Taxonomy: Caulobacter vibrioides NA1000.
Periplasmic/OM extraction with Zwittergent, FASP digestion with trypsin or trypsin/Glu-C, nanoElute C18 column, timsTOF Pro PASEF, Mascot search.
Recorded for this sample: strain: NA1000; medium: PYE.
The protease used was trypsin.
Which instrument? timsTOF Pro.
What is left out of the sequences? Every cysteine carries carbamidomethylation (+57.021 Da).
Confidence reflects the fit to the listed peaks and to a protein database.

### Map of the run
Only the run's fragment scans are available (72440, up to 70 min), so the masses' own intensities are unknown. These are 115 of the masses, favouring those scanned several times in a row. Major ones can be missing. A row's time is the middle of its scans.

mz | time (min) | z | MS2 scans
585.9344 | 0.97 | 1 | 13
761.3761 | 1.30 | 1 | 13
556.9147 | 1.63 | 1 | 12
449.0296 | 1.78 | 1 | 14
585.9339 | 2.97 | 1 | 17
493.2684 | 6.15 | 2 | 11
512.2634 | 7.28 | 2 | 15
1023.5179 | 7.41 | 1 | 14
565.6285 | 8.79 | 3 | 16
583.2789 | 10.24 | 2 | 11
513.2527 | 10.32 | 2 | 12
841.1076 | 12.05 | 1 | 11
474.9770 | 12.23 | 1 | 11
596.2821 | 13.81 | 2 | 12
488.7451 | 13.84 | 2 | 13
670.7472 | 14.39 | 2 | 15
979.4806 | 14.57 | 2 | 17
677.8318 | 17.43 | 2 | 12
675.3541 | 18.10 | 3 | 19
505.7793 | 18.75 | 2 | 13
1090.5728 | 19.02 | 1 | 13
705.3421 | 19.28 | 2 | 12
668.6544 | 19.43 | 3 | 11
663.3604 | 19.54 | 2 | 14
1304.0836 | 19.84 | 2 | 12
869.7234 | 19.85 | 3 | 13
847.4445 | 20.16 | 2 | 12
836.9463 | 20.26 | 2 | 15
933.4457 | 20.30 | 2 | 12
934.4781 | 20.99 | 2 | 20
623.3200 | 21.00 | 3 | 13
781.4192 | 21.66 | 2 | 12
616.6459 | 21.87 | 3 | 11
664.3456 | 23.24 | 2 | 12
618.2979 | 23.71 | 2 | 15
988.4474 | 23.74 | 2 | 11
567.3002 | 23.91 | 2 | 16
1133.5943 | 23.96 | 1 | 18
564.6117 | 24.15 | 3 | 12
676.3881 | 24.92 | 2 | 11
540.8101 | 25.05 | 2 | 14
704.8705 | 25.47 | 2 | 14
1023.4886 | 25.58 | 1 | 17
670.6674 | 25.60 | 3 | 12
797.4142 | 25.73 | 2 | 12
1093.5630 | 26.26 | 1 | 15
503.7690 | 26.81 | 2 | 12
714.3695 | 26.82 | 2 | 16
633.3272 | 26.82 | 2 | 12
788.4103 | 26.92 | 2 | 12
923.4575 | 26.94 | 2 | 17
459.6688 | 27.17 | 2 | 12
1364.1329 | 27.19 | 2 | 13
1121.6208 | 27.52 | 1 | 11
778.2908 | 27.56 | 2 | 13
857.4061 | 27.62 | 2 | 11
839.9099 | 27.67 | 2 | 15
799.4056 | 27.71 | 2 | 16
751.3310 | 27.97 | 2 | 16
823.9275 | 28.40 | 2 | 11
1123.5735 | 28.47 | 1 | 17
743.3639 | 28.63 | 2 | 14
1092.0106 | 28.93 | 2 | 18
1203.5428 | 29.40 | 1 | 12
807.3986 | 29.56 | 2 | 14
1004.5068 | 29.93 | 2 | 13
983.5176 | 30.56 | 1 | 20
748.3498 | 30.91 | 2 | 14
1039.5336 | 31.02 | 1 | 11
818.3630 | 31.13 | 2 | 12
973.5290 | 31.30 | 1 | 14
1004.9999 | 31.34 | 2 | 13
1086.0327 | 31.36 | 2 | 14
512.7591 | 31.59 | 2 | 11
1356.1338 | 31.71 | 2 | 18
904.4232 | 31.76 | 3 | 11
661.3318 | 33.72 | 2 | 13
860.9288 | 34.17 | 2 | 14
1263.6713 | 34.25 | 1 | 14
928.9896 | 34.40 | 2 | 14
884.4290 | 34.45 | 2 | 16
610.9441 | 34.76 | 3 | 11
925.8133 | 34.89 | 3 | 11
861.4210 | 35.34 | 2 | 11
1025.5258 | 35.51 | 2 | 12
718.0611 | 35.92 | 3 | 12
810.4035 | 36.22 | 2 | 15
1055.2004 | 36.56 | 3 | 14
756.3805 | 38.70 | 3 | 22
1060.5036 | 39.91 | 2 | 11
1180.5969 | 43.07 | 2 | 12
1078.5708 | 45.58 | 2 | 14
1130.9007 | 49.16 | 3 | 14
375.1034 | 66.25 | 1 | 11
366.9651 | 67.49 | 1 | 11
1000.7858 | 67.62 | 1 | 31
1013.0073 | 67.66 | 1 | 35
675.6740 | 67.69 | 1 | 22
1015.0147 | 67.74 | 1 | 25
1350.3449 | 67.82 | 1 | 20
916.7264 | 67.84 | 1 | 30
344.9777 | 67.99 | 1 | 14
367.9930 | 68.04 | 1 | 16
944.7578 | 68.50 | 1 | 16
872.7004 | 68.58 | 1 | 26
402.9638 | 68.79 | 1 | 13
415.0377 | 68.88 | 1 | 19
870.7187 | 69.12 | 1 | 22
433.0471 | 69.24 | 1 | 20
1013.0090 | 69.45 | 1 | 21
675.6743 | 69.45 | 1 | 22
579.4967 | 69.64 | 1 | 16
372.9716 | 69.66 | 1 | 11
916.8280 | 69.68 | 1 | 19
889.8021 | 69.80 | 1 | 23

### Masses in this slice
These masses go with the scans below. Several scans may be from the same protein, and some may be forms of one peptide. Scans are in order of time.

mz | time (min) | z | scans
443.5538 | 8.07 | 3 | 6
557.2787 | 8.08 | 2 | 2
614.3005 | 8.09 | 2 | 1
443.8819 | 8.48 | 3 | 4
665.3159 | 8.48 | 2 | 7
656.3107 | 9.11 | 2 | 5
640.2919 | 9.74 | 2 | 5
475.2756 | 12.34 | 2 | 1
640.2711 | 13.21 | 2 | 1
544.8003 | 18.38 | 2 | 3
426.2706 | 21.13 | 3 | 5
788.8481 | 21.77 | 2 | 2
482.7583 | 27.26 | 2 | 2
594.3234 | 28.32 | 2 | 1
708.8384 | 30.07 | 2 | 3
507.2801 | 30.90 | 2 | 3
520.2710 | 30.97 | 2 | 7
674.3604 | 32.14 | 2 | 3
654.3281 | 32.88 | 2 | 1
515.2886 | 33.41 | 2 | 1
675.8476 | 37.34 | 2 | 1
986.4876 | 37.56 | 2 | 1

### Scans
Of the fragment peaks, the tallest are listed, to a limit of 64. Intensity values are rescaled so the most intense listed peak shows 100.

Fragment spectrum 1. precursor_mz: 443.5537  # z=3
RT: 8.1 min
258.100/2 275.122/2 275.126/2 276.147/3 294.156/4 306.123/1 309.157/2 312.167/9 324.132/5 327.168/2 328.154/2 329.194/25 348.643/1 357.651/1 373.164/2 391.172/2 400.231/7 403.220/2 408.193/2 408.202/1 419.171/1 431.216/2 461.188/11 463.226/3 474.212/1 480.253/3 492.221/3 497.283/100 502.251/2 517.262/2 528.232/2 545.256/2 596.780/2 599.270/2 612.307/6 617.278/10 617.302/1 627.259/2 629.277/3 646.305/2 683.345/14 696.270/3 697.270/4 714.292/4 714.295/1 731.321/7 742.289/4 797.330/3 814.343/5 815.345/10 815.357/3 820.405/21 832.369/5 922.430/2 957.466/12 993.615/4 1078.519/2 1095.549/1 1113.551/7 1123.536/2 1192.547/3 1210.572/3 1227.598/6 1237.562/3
Assignment: TNGVHHADPAPGR, 99%
From: TonB-dependent receptor (CCNA_00028, A0A0H3C5S7)
Explained peaks: y5 497.283, y3 329.194, y8 820.405, y7 683.345, y9 957.466, int HHAD 461.188, b8-NH3 815.345, y3-NH3 312.167, y4 400.231, y11 1113.551, y6 612.307, y12 1227.598, int HAD 324.132, b8 832.369, int GVH 294.156, b6-NH3 629.277, y5-NH3 480.253, y12-NH3 1210.572, b5-NH3 492.221, int GVHH 431.216, int HH 275.126, b6 646.305, int NGVH 408.202, y11-H2O 1095.549

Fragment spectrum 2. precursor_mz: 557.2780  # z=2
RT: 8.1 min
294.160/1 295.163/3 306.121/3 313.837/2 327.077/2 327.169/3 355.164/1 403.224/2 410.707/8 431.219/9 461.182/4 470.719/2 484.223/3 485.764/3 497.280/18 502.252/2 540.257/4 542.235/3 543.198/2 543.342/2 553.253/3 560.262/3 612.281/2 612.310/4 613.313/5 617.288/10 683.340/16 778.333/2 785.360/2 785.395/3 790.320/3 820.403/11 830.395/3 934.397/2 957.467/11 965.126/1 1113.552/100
Compared with scan 1, the neutral mass is about 215.10 Da lighter. Recurring here: that scan's y5, y6, y7, y8 and y9.
Assignment: GVHHADPAPGR, 99%
From: TonB-dependent receptor (CCNA_00028, A0A0H3C5S7)
Explained peaks: p 1113.552, y5 497.280, y7 683.340, y9 957.467, y8 820.403, b6 617.288, b4 431.219, y8++ 410.707, y6 612.310, y9-NH3++ 470.719, b5 502.252, b8 785.360, b3 294.160, int ADPA 355.164

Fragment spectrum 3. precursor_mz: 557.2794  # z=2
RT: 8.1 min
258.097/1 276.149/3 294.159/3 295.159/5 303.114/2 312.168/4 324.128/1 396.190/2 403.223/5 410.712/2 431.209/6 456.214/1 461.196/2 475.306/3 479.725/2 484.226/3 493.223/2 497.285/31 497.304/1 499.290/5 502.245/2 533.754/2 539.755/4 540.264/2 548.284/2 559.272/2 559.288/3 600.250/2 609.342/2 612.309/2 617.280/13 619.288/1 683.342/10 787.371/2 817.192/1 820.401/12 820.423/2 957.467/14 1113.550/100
The same precursor as scan 2 and at about the same time. The peaks in common include scan 2's b5, b6, y5, y6, y7, y8, y8++ and y9.
Assignment: GVHHADPAPGR, 99%
From: TonB-dependent receptor (CCNA_00028, A0A0H3C5S7)
Explained peaks: p 1113.550, y5 497.285, y9 957.467, b6 617.280, y8 820.401, y7 683.342, b4 431.209, a4 403.223, y3-NH3 312.168, b3-H2O 276.149, b3 294.159, y6 612.309, y8++ 410.712, p-H2O++ 548.284, b5 502.245, int HAD 324.128

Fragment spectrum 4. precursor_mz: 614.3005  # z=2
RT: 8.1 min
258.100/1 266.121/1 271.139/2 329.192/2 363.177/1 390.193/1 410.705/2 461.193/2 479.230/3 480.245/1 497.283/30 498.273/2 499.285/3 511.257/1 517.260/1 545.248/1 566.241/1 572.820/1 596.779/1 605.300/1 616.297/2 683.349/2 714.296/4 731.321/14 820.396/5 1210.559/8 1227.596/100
Compared with scan 1, the neutral mass is about 101.05 Da lighter. Recurring here: scan 1's y3, y5, y7 and y8. Shifted by that mass: that scan's b6 to 545.248 (b5 here), b8 to 731.321 (b7 here).
Assignment: NGVHHADPAPGR, 99%
From: TonB-dependent receptor (CCNA_00028, A0A0H3C5S7)
Explained peaks: p 1227.596, y5 497.283, b7 731.321, y8 820.396, b7-NH3 714.296, y9++ 479.230, b6 616.297, b3 271.139, y7 683.349, y3 329.192, y8++ 410.705, p-H2O++ 605.300, b5 545.248, b4-H2O 390.193, a5 517.260

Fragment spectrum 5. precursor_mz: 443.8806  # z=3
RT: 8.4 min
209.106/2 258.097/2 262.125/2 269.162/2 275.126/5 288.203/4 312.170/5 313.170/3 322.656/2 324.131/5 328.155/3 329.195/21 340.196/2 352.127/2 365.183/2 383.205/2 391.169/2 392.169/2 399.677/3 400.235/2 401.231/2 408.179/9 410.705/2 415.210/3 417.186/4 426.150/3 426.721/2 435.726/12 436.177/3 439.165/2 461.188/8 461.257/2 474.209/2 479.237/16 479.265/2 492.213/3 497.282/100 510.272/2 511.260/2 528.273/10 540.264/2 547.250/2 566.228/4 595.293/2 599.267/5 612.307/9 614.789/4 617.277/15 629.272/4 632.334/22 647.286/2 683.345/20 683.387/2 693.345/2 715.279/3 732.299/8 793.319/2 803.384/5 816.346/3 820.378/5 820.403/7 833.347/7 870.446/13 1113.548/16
Compared with scan 1, the neutral mass is about 0.98 Da heavier. Recurring here: scan 1's y3, y4, y5, y6, y7, y8 and y11. Moved by the same mass: scan 1's b6 to 647.286, b8 to 833.347.
Assignment: TN(deam)GVHHADPAPGR, 98%
From: TonB-dependent receptor (CCNA_00028, A0A0H3C5S7)
Explained peaks: y5 497.282, y3 329.195, y7 683.345, y11 1113.548, y9++ 479.237, b8-H2O++ 408.179, y6 612.307, int HHAD 461.188, y8 820.403, b8 833.347, y3-NH3 312.170, y8-NH3 803.384, int HH 275.126, int HAD 324.131, y12++ 614.789, b8++ 417.186, b6-H2O 629.272, b5-H2O 492.213, y8++ 410.705, b6 647.286, y4-NH3 383.205, y4 400.235

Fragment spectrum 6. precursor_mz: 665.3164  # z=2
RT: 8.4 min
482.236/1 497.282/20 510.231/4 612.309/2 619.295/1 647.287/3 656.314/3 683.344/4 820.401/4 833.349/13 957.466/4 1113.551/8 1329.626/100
The same neutral mass as scan 5, at another charge and at about the same time. Shared peaks include scan 5's b6, b8, y5, y6, y7, y8 and y11.
Assignment: TN(deam)GVHHADPAPGR, 95%
From: TonB-dependent receptor (CCNA_00028, A0A0H3C5S7)
Explained peaks: p 1329.626, y5 497.282, b8 833.349, y11 1113.551, b5 510.231, y9 957.466, y8 820.401, y7 683.344, p-H2O++ 656.314, b6 647.287, y6 612.309, a5 482.236, a6 619.295

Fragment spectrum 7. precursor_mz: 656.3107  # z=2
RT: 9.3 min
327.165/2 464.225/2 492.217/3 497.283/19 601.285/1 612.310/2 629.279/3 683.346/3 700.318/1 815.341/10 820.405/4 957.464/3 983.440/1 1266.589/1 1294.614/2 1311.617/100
Against scan 1, the neutral mass is about 17.03 Da lighter. The peaks in common include that scan's y5, y6, y7, y8 and y9. Moved by the same mass: scan 1's b6 to 629.279, b8 to 815.341.
Assignment: TN(-nh3)GVHHADPAPGR, 70%; or something unlisted, 30%
From: TonB-dependent receptor (CCNA_00028, A0A0H3C5S7), if the peptide is right
Explained peaks: p 1311.617, y5 497.283, b8 815.341, y8 820.405, y9 957.464, b5 492.217, y7 683.346, b6 629.279, y6 612.310, a5 464.225, a6 601.285, b7 700.318, b10 983.440

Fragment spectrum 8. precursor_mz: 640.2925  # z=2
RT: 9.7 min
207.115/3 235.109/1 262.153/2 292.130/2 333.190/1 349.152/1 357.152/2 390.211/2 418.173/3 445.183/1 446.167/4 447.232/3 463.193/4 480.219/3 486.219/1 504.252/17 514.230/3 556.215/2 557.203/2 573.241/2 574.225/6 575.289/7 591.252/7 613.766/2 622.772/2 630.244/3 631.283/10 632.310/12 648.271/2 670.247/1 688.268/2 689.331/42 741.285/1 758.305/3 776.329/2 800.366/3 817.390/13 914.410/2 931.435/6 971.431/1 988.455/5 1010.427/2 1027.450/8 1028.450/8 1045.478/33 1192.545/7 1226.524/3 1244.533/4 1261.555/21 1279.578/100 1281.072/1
Assignment: SFGGNQGGAGGGASR, 99%
From: TonB-dependent receptor (CCNA_00028, A0A0H3C5S7)
Explained peaks: p 1279.578, y9 689.331, y13 1045.478, y6 504.252, y10 817.390, y8 632.310, p-H2O++ 631.283, y13-NH3 1028.450, b6 591.252, y7 575.289, y14 1192.545, y11 931.435, b6-NH3 574.225, y12 988.455, b5 463.193, b5-NH3 446.167, y5 447.232, y10-NH3 800.366, a2 207.115, y4 390.211, b9 776.329, int GGNQ 357.152, b8-NH3 688.268, b6-H2O 573.241, b7 648.271, y11-NH3 914.410, y2 262.153, b3 292.130, y12-NH3 971.431, b5-H2O 445.183, b4 349.152, b2 235.109, y12-NH3++ 486.219, y3 333.190

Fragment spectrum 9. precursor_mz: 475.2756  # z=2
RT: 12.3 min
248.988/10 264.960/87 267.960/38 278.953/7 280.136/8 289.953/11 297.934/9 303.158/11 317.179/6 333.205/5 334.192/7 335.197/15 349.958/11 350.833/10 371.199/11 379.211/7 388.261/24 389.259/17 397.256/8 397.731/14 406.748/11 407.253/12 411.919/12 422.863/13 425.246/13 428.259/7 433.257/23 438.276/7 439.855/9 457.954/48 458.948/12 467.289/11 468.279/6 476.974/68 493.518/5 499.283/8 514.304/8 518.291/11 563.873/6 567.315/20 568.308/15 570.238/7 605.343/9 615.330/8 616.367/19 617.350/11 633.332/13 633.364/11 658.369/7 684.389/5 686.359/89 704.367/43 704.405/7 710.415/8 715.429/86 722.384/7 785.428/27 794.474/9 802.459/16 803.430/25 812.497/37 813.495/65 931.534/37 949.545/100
Assignment: HPVVEAAVK, 99%
From: DNA mismatch repair protein MutS (mutS, Q9AC54)
Explained peaks: p 949.545, b7-H2O 686.359, y7 715.429, b7 704.367, y8 812.497, b8-H2O 785.428, b8 803.430, y4 388.261, b4 433.257, int PVVEAA 567.315, y6 616.367, b6 633.332, y8++ 406.748, y8-H2O 794.474, a6 605.343, y5-H2O 499.283, b6-H2O 615.330, b3 334.192

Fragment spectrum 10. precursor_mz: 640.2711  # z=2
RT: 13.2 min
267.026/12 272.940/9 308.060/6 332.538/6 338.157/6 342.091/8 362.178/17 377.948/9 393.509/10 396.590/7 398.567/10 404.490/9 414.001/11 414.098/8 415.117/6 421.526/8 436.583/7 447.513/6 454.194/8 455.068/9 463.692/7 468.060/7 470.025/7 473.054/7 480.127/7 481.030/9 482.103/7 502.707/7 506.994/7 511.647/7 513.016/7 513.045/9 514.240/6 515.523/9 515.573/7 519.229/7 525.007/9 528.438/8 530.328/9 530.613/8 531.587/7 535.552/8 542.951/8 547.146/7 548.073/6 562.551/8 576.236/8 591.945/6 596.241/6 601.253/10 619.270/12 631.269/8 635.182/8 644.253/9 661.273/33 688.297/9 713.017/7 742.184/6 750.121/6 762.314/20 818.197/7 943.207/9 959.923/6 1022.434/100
Assignment: AGEPYTPNDCR, 90%
From: DNA mismatch repair protein MutS (mutS, Q9AC54)
Explained peaks: y8 1022.434, y5 661.273, y6 762.314, b6 619.270, b6-H2O 601.253, y5-NH3 644.253, y7-H2O++ 454.194, y9++ 576.236, p-H2O++ 631.269, y8-H2O++ 502.707, y10-NH3++ 596.241

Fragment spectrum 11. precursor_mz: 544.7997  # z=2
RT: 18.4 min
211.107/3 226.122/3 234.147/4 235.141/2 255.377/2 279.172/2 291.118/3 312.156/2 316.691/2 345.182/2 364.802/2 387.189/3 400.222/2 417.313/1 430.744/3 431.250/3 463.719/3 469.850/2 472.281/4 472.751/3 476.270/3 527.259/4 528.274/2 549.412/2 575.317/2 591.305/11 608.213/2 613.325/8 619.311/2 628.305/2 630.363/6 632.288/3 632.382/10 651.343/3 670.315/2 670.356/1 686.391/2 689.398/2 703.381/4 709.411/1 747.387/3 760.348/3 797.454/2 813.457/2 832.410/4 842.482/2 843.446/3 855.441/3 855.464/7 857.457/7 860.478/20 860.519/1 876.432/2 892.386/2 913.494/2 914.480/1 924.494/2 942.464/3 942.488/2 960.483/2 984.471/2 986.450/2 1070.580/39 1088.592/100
Assignment: EVLDRLESK, 99%
From: DNA mismatch repair protein MutS (mutS, Q9AC54)
Explained peaks: p 1088.592, y7 860.478, y5 632.382, b5 613.325, b7 855.464, y2 234.147, b2-H2O 211.107, y6 747.387, y7-NH3 843.446, y7++ 430.744, y4 476.270, y7-H2O 842.482, y5++ 316.691, y3-H2O 345.182, b8-H2O 924.494, b8 942.488

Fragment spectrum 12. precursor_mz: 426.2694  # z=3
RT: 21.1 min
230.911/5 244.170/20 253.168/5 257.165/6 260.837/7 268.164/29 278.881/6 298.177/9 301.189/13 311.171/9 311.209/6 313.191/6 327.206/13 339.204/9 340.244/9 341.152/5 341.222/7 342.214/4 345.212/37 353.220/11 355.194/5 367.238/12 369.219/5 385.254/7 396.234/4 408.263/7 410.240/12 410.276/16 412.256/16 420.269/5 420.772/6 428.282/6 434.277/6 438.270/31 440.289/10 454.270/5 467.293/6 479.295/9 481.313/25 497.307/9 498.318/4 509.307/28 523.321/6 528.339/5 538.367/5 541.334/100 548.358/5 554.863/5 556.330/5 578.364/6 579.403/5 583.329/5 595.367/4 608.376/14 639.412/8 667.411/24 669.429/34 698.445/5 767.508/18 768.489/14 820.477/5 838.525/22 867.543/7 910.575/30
Assignment: PAVVAAVKPVTPK, 90%
From: Stalk-specific protein X (stpX, A0A0H3C927)
Explained peaks: y5 541.334, y3 345.212, y6 669.429, b5 438.270, y9 910.575, b3 268.164, b6 509.307, a6 481.313, y2 244.170, a5 410.276, b7 608.376, y7 768.489, y3-H2O 327.206, b4 367.238, int PVT 298.177, b9-H2O++ 408.263, y5-H2O 523.321, y8++ 420.269, y11++ 554.863

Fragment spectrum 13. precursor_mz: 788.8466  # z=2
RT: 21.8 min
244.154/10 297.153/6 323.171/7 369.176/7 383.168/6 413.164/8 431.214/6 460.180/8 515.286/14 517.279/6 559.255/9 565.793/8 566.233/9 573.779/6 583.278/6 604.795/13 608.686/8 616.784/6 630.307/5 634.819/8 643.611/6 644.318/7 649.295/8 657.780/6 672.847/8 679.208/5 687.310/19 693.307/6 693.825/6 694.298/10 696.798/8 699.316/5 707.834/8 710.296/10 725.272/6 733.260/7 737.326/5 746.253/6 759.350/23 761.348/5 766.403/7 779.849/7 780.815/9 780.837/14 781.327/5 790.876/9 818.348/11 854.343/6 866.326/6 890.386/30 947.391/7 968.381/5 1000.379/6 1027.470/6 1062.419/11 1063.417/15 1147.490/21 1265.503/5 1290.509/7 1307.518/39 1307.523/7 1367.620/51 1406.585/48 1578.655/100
Assignment: VAVCEQMEDPAEAK, 99%
From: DNA mismatch repair protein MutS (mutS, Q9AC54)
Explained peaks: y12 1406.585, y8 890.386, y7 759.350, y10 1147.490, b6 687.310, y5 515.286, b7 818.348, b9 1062.419, b5 559.255, int EDPA 413.164, y11 1307.523, p-H2O++ 779.849, int PAEA 369.176, b8 947.391, y6 630.307

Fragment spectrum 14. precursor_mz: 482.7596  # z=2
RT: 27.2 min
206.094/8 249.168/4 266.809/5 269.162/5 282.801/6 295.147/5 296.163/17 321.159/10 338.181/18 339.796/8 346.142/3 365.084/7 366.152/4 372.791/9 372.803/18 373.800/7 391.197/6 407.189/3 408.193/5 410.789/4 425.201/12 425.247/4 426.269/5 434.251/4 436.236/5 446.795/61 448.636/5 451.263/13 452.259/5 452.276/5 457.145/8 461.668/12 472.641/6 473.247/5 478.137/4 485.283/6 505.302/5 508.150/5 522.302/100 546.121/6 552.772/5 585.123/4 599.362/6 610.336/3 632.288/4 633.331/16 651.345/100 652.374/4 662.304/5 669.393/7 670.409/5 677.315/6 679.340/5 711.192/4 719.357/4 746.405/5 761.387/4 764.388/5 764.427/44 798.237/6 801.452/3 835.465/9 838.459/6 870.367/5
Assignment: EALEALYR, 99%
From: DNA mismatch repair protein MutS (mutS, Q9AC54)
Explained peaks: y4 522.302, y5 651.345, y6 764.427, y2 338.181, b3-H2O 296.163, y5-H2O 633.331, y3 451.263, b4-H2O 425.201, y7 835.465

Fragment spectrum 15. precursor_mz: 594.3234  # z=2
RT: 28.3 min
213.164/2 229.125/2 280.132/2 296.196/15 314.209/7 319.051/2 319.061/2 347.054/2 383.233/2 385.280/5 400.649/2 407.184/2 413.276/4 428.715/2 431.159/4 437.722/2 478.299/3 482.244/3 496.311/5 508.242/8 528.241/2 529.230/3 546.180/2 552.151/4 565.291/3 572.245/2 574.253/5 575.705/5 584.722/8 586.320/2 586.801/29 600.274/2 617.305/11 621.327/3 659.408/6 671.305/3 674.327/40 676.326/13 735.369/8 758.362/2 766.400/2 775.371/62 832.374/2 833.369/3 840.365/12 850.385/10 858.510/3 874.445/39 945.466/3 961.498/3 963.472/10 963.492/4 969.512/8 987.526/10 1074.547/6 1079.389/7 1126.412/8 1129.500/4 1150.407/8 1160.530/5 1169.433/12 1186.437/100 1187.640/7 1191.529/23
Assignment: LSIVTGPNMAGK, 99%
From: DNA mismatch repair protein MutS (mutS, Q9AC54)
Explained peaks: y8 775.371, y7 674.327, y9 874.445, b3-H2O 296.196, y6 617.305, y10 987.526, y10-H2O 969.512, p 1187.640, b3 314.209, y11 1074.547, a4 385.280, b5-H2O 496.311, b4 413.276, y8-NH3 758.362, y6-NH3 600.274, y9++ 437.722, y9-H2O++ 428.715

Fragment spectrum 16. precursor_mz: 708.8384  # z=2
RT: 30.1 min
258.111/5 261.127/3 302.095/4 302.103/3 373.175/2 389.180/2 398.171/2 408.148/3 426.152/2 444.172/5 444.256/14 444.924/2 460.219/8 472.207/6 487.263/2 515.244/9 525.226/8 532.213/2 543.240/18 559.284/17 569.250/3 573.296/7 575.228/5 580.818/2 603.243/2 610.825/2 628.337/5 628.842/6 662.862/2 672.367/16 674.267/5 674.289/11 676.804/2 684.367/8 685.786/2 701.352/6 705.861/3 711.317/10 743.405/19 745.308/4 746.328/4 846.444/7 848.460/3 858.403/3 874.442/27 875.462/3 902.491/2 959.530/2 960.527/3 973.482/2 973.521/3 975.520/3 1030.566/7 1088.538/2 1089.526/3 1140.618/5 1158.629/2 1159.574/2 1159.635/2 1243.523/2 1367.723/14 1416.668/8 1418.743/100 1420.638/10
Assignment: AADADVMAIDPATR, 99%
From: DNA mismatch repair protein MutS (mutS, Q9AC54)
Explained peaks: y8 874.442, y7 743.405, b6 543.240, y5 559.284, y6 672.367, y4 444.256, a6 515.244, b6-H2O 525.226, b3 258.111, b5 444.172, b9 858.403, y9 973.521, y10 1088.538, y9++ 487.263, y11 1159.574

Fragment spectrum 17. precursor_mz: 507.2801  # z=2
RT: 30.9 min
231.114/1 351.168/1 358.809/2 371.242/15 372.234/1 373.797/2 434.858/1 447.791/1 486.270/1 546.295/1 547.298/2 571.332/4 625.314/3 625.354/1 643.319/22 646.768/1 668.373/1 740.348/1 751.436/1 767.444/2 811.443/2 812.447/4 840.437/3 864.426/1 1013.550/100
Assignment: (pyro)-QFLRDPVR, 90%
From: DEAD-box ATP-dependent RNA helicase RhpA (rhlB, A0A0H3C8I9)
Explained peaks: p 1013.550, b5 643.319, y3 371.242, b5-H2O 625.314, y4 486.270, a2 231.114

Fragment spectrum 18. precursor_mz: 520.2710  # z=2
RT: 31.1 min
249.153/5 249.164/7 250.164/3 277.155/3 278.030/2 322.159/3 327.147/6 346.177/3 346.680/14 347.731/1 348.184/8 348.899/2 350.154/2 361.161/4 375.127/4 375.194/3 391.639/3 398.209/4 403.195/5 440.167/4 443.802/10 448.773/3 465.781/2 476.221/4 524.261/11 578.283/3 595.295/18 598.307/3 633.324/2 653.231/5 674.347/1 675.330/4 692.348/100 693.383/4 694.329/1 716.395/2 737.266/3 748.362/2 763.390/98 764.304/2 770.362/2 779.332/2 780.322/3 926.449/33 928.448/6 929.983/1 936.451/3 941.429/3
Assignment: IYAPAYWR, 99%
From: TonB-dependent receptor (CCNA_00028, A0A0H3C5S7)
Explained peaks: y5 692.348, y6 763.390, y7 926.449, y4 595.295, y5++ 346.680, y3 524.261, a2 249.164, int YAPA 403.195, y5-NH3 675.330, b2 277.155, y4-NH3 578.283

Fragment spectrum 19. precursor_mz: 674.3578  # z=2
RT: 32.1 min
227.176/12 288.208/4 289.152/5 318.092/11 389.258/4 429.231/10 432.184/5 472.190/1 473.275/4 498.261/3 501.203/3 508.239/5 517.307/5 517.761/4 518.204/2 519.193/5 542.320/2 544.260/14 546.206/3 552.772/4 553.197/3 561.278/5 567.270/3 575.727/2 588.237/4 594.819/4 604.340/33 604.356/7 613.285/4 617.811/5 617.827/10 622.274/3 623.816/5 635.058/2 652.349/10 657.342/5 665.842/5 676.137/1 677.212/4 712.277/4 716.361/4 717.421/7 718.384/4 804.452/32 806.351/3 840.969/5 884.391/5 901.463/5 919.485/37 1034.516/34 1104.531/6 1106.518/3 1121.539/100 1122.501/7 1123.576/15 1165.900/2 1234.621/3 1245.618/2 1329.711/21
Assignment: LLSDDSLSQTLR, 99%
From: DNA mismatch repair protein MutS (mutS, Q9AC54)
Explained peaks: y10 1121.539, y8 919.485, y9 1034.516, y5 604.340, y7 804.452, b5 544.260, b2 227.176, int SDD 318.092, b4 429.231, y6 717.421, y10-NH3 1104.531, p-NH3++ 665.842, y10++ 561.278, y11++ 617.811, y4 517.307, y8-H2O 901.463, y9++ 517.761, b6-H2O 613.285, y10-NH3++ 552.772, y2 288.208, y3 389.258, y11 1234.621

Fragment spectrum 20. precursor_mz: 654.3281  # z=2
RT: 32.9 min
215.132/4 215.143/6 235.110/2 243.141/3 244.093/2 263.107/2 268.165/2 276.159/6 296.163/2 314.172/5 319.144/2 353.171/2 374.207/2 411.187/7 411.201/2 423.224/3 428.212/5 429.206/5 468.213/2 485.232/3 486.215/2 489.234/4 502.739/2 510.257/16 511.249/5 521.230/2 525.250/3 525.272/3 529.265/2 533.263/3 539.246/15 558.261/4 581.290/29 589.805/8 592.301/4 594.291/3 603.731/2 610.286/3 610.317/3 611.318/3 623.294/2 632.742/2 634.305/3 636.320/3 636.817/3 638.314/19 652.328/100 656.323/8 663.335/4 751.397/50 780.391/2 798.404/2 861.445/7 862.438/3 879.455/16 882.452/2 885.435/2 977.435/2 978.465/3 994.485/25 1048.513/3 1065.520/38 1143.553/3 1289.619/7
Assignment: ELADQVAASFEK, 99%
From: DEAD-box ATP-dependent RNA helicase RhpA (rhlB, A0A0H3C8I9)
Explained peaks: y6 652.328, y7 751.397, y10 1065.520, y5 581.290, y9 994.485, b6-H2O 638.314, y4 510.257, y8 879.455, b5-H2O 539.246, y11++ 589.805, b6 656.323, y8-H2O 861.445, b4-H2O 411.187, y2 276.159, int LADQ 428.212, b3 314.172, y9-NH3++ 489.234, y8-NH3 862.438, y10++ 533.263, y3 423.224, int DQ 244.093, b8-H2O 780.391, b9 885.435, b8 798.404, int SF 235.110, b3-H2O 296.163

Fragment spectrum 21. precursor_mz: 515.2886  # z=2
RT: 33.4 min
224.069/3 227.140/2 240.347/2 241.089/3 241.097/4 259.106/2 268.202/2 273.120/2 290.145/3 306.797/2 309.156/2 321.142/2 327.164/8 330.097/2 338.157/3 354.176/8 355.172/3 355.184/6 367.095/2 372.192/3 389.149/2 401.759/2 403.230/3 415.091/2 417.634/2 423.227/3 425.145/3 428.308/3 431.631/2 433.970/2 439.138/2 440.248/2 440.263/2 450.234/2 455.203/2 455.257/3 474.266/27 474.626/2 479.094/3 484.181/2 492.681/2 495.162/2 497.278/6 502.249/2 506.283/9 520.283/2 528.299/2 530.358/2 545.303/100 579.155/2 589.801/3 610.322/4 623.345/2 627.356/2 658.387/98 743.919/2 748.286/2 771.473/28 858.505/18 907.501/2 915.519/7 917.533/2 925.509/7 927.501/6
Assignment: NGSLLAAIDR, 99%
From: DNA mismatch repair protein MutS (mutS, Q9AC54)
Explained peaks: y5 545.303, y6 658.387, y7 771.473, y4 474.266, y8 858.505, p-H2O++ 506.283, b4-H2O 354.176, y9 915.519, b7-NH3 610.322, b4 372.192, y2 290.145, y3 403.230, y2-NH3 273.120, b3 259.106

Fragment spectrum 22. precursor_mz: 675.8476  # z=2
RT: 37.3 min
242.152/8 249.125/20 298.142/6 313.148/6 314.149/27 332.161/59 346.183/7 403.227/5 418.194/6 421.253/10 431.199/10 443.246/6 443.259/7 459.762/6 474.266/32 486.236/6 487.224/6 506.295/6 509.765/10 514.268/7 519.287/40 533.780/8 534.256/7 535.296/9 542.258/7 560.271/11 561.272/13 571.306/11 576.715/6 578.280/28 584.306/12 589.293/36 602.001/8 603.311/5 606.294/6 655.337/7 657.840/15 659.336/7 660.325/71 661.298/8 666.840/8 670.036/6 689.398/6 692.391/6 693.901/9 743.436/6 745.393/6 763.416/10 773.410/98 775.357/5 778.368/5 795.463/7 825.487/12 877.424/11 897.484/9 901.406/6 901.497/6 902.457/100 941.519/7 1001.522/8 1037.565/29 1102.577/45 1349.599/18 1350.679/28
Assignment: FTTVELADLDAR, 99%
From: DNA mismatch repair protein MutS (mutS, Q9AC54)
Explained peaks: y8 902.457, y7 773.410, y6 660.325, b3-H2O 332.161, y10 1102.577, y5 589.293, y4 474.266, p 1350.679, b5 578.280, b2 249.125, b5-H2O 560.271, b8 877.424, p-H2O++ 666.840, y9 1001.522, int TVEL 443.246

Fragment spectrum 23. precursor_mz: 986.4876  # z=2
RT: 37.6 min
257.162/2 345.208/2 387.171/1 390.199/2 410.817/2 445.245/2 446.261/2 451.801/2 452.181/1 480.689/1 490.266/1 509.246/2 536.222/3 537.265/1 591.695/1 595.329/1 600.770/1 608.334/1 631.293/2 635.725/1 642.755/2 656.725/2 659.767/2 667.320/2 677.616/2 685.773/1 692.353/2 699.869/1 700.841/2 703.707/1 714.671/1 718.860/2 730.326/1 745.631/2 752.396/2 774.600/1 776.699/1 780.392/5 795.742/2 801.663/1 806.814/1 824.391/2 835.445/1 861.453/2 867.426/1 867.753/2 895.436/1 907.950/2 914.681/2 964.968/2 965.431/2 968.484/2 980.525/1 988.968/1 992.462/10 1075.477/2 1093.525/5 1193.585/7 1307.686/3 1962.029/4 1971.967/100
Assignment: TGITYMLVTPADDKGFDK, 90%
From: DEAD-box ATP-dependent RNA helicase RhpA (rhlB, A0A0H3C8I9)
Explained peaks: y9 992.462, y10 1093.525, b7 780.392, b6 667.320, y13++ 718.860, b8-H2O 861.453, y7 824.391, b9 980.525, y8 895.436

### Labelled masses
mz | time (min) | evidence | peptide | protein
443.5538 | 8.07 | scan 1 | TNGVHHADPAPGR | TonB-dependent receptor (A0A0H3C5S7)
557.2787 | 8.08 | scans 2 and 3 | GVHHADPAPGR | TonB-dependent receptor (A0A0H3C5S7)
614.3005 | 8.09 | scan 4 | NGVHHADPAPGR | TonB-dependent receptor (A0A0H3C5S7)
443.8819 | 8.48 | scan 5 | TN(deam)GVHHADPAPGR | TonB-dependent receptor (A0A0H3C5S7)
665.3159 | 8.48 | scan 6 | TN(deam)GVHHADPAPGR | TonB-dependent receptor (A0A0H3C5S7)
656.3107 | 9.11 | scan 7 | TN(-nh3)GVHHADPAPGR (uncertain) | TonB-dependent receptor (A0A0H3C5S7), if the peptide is right
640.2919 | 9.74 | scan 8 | SFGGNQGGAGGGASR | TonB-dependent receptor (A0A0H3C5S7)
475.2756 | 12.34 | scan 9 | HPVVEAAVK | mutS
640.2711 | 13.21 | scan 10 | AGEPYTPNDCR | mutS
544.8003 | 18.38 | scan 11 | EVLDRLESK | mutS
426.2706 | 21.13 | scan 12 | PAVVAAVKPVTPK | stpX
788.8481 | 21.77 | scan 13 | VAVCEQMEDPAEAK | mutS
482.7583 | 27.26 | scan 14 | EALEALYR | mutS
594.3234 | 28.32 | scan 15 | LSIVTGPNMAGK | mutS
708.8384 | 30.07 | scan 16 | AADADVMAIDPATR | mutS
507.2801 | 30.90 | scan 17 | (pyro)-QFLRDPVR | rhlB
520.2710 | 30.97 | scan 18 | IYAPAYWR | TonB-dependent receptor (A0A0H3C5S7)
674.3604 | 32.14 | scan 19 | LLSDDSLSQTLR | mutS
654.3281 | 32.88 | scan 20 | ELADQVAASFEK | rhlB
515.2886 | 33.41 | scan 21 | NGSLLAAIDR | mutS
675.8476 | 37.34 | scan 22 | FTTVELADLDAR | mutS
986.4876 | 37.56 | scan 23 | TGITYMLVTPADDKGFDK | rhlB

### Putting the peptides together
- Scans 1, 2, 3, 4, 5, 6, 8 and 18: 5 peptides of TonB-dependent receptor (CCNA_00028, A0A0H3C5S7). These scans cover residues 698-720 and 751-763 of its 773 residues. Scan 7 may belong here too.
- Scans 9, 10, 11, 13, 14, 15, 16, 19, 21 and 22: 10 peptides of DNA mismatch repair protein MutS (mutS, Q9AC54). These scans cover residues 98-111, 196-207, 277-290, 304-313, 535-546, 619-627, 629-639, 650-661, 832-840 and 889-896 of its 903 residues.
- Scans 17, 20 and 23: 3 peptides of DEAD-box ATP-dependent RNA helicase RhpA (rhlB, A0A0H3C8I9). These scans cover residues 84-95, 198-205 and 343-360 of its 517 residues.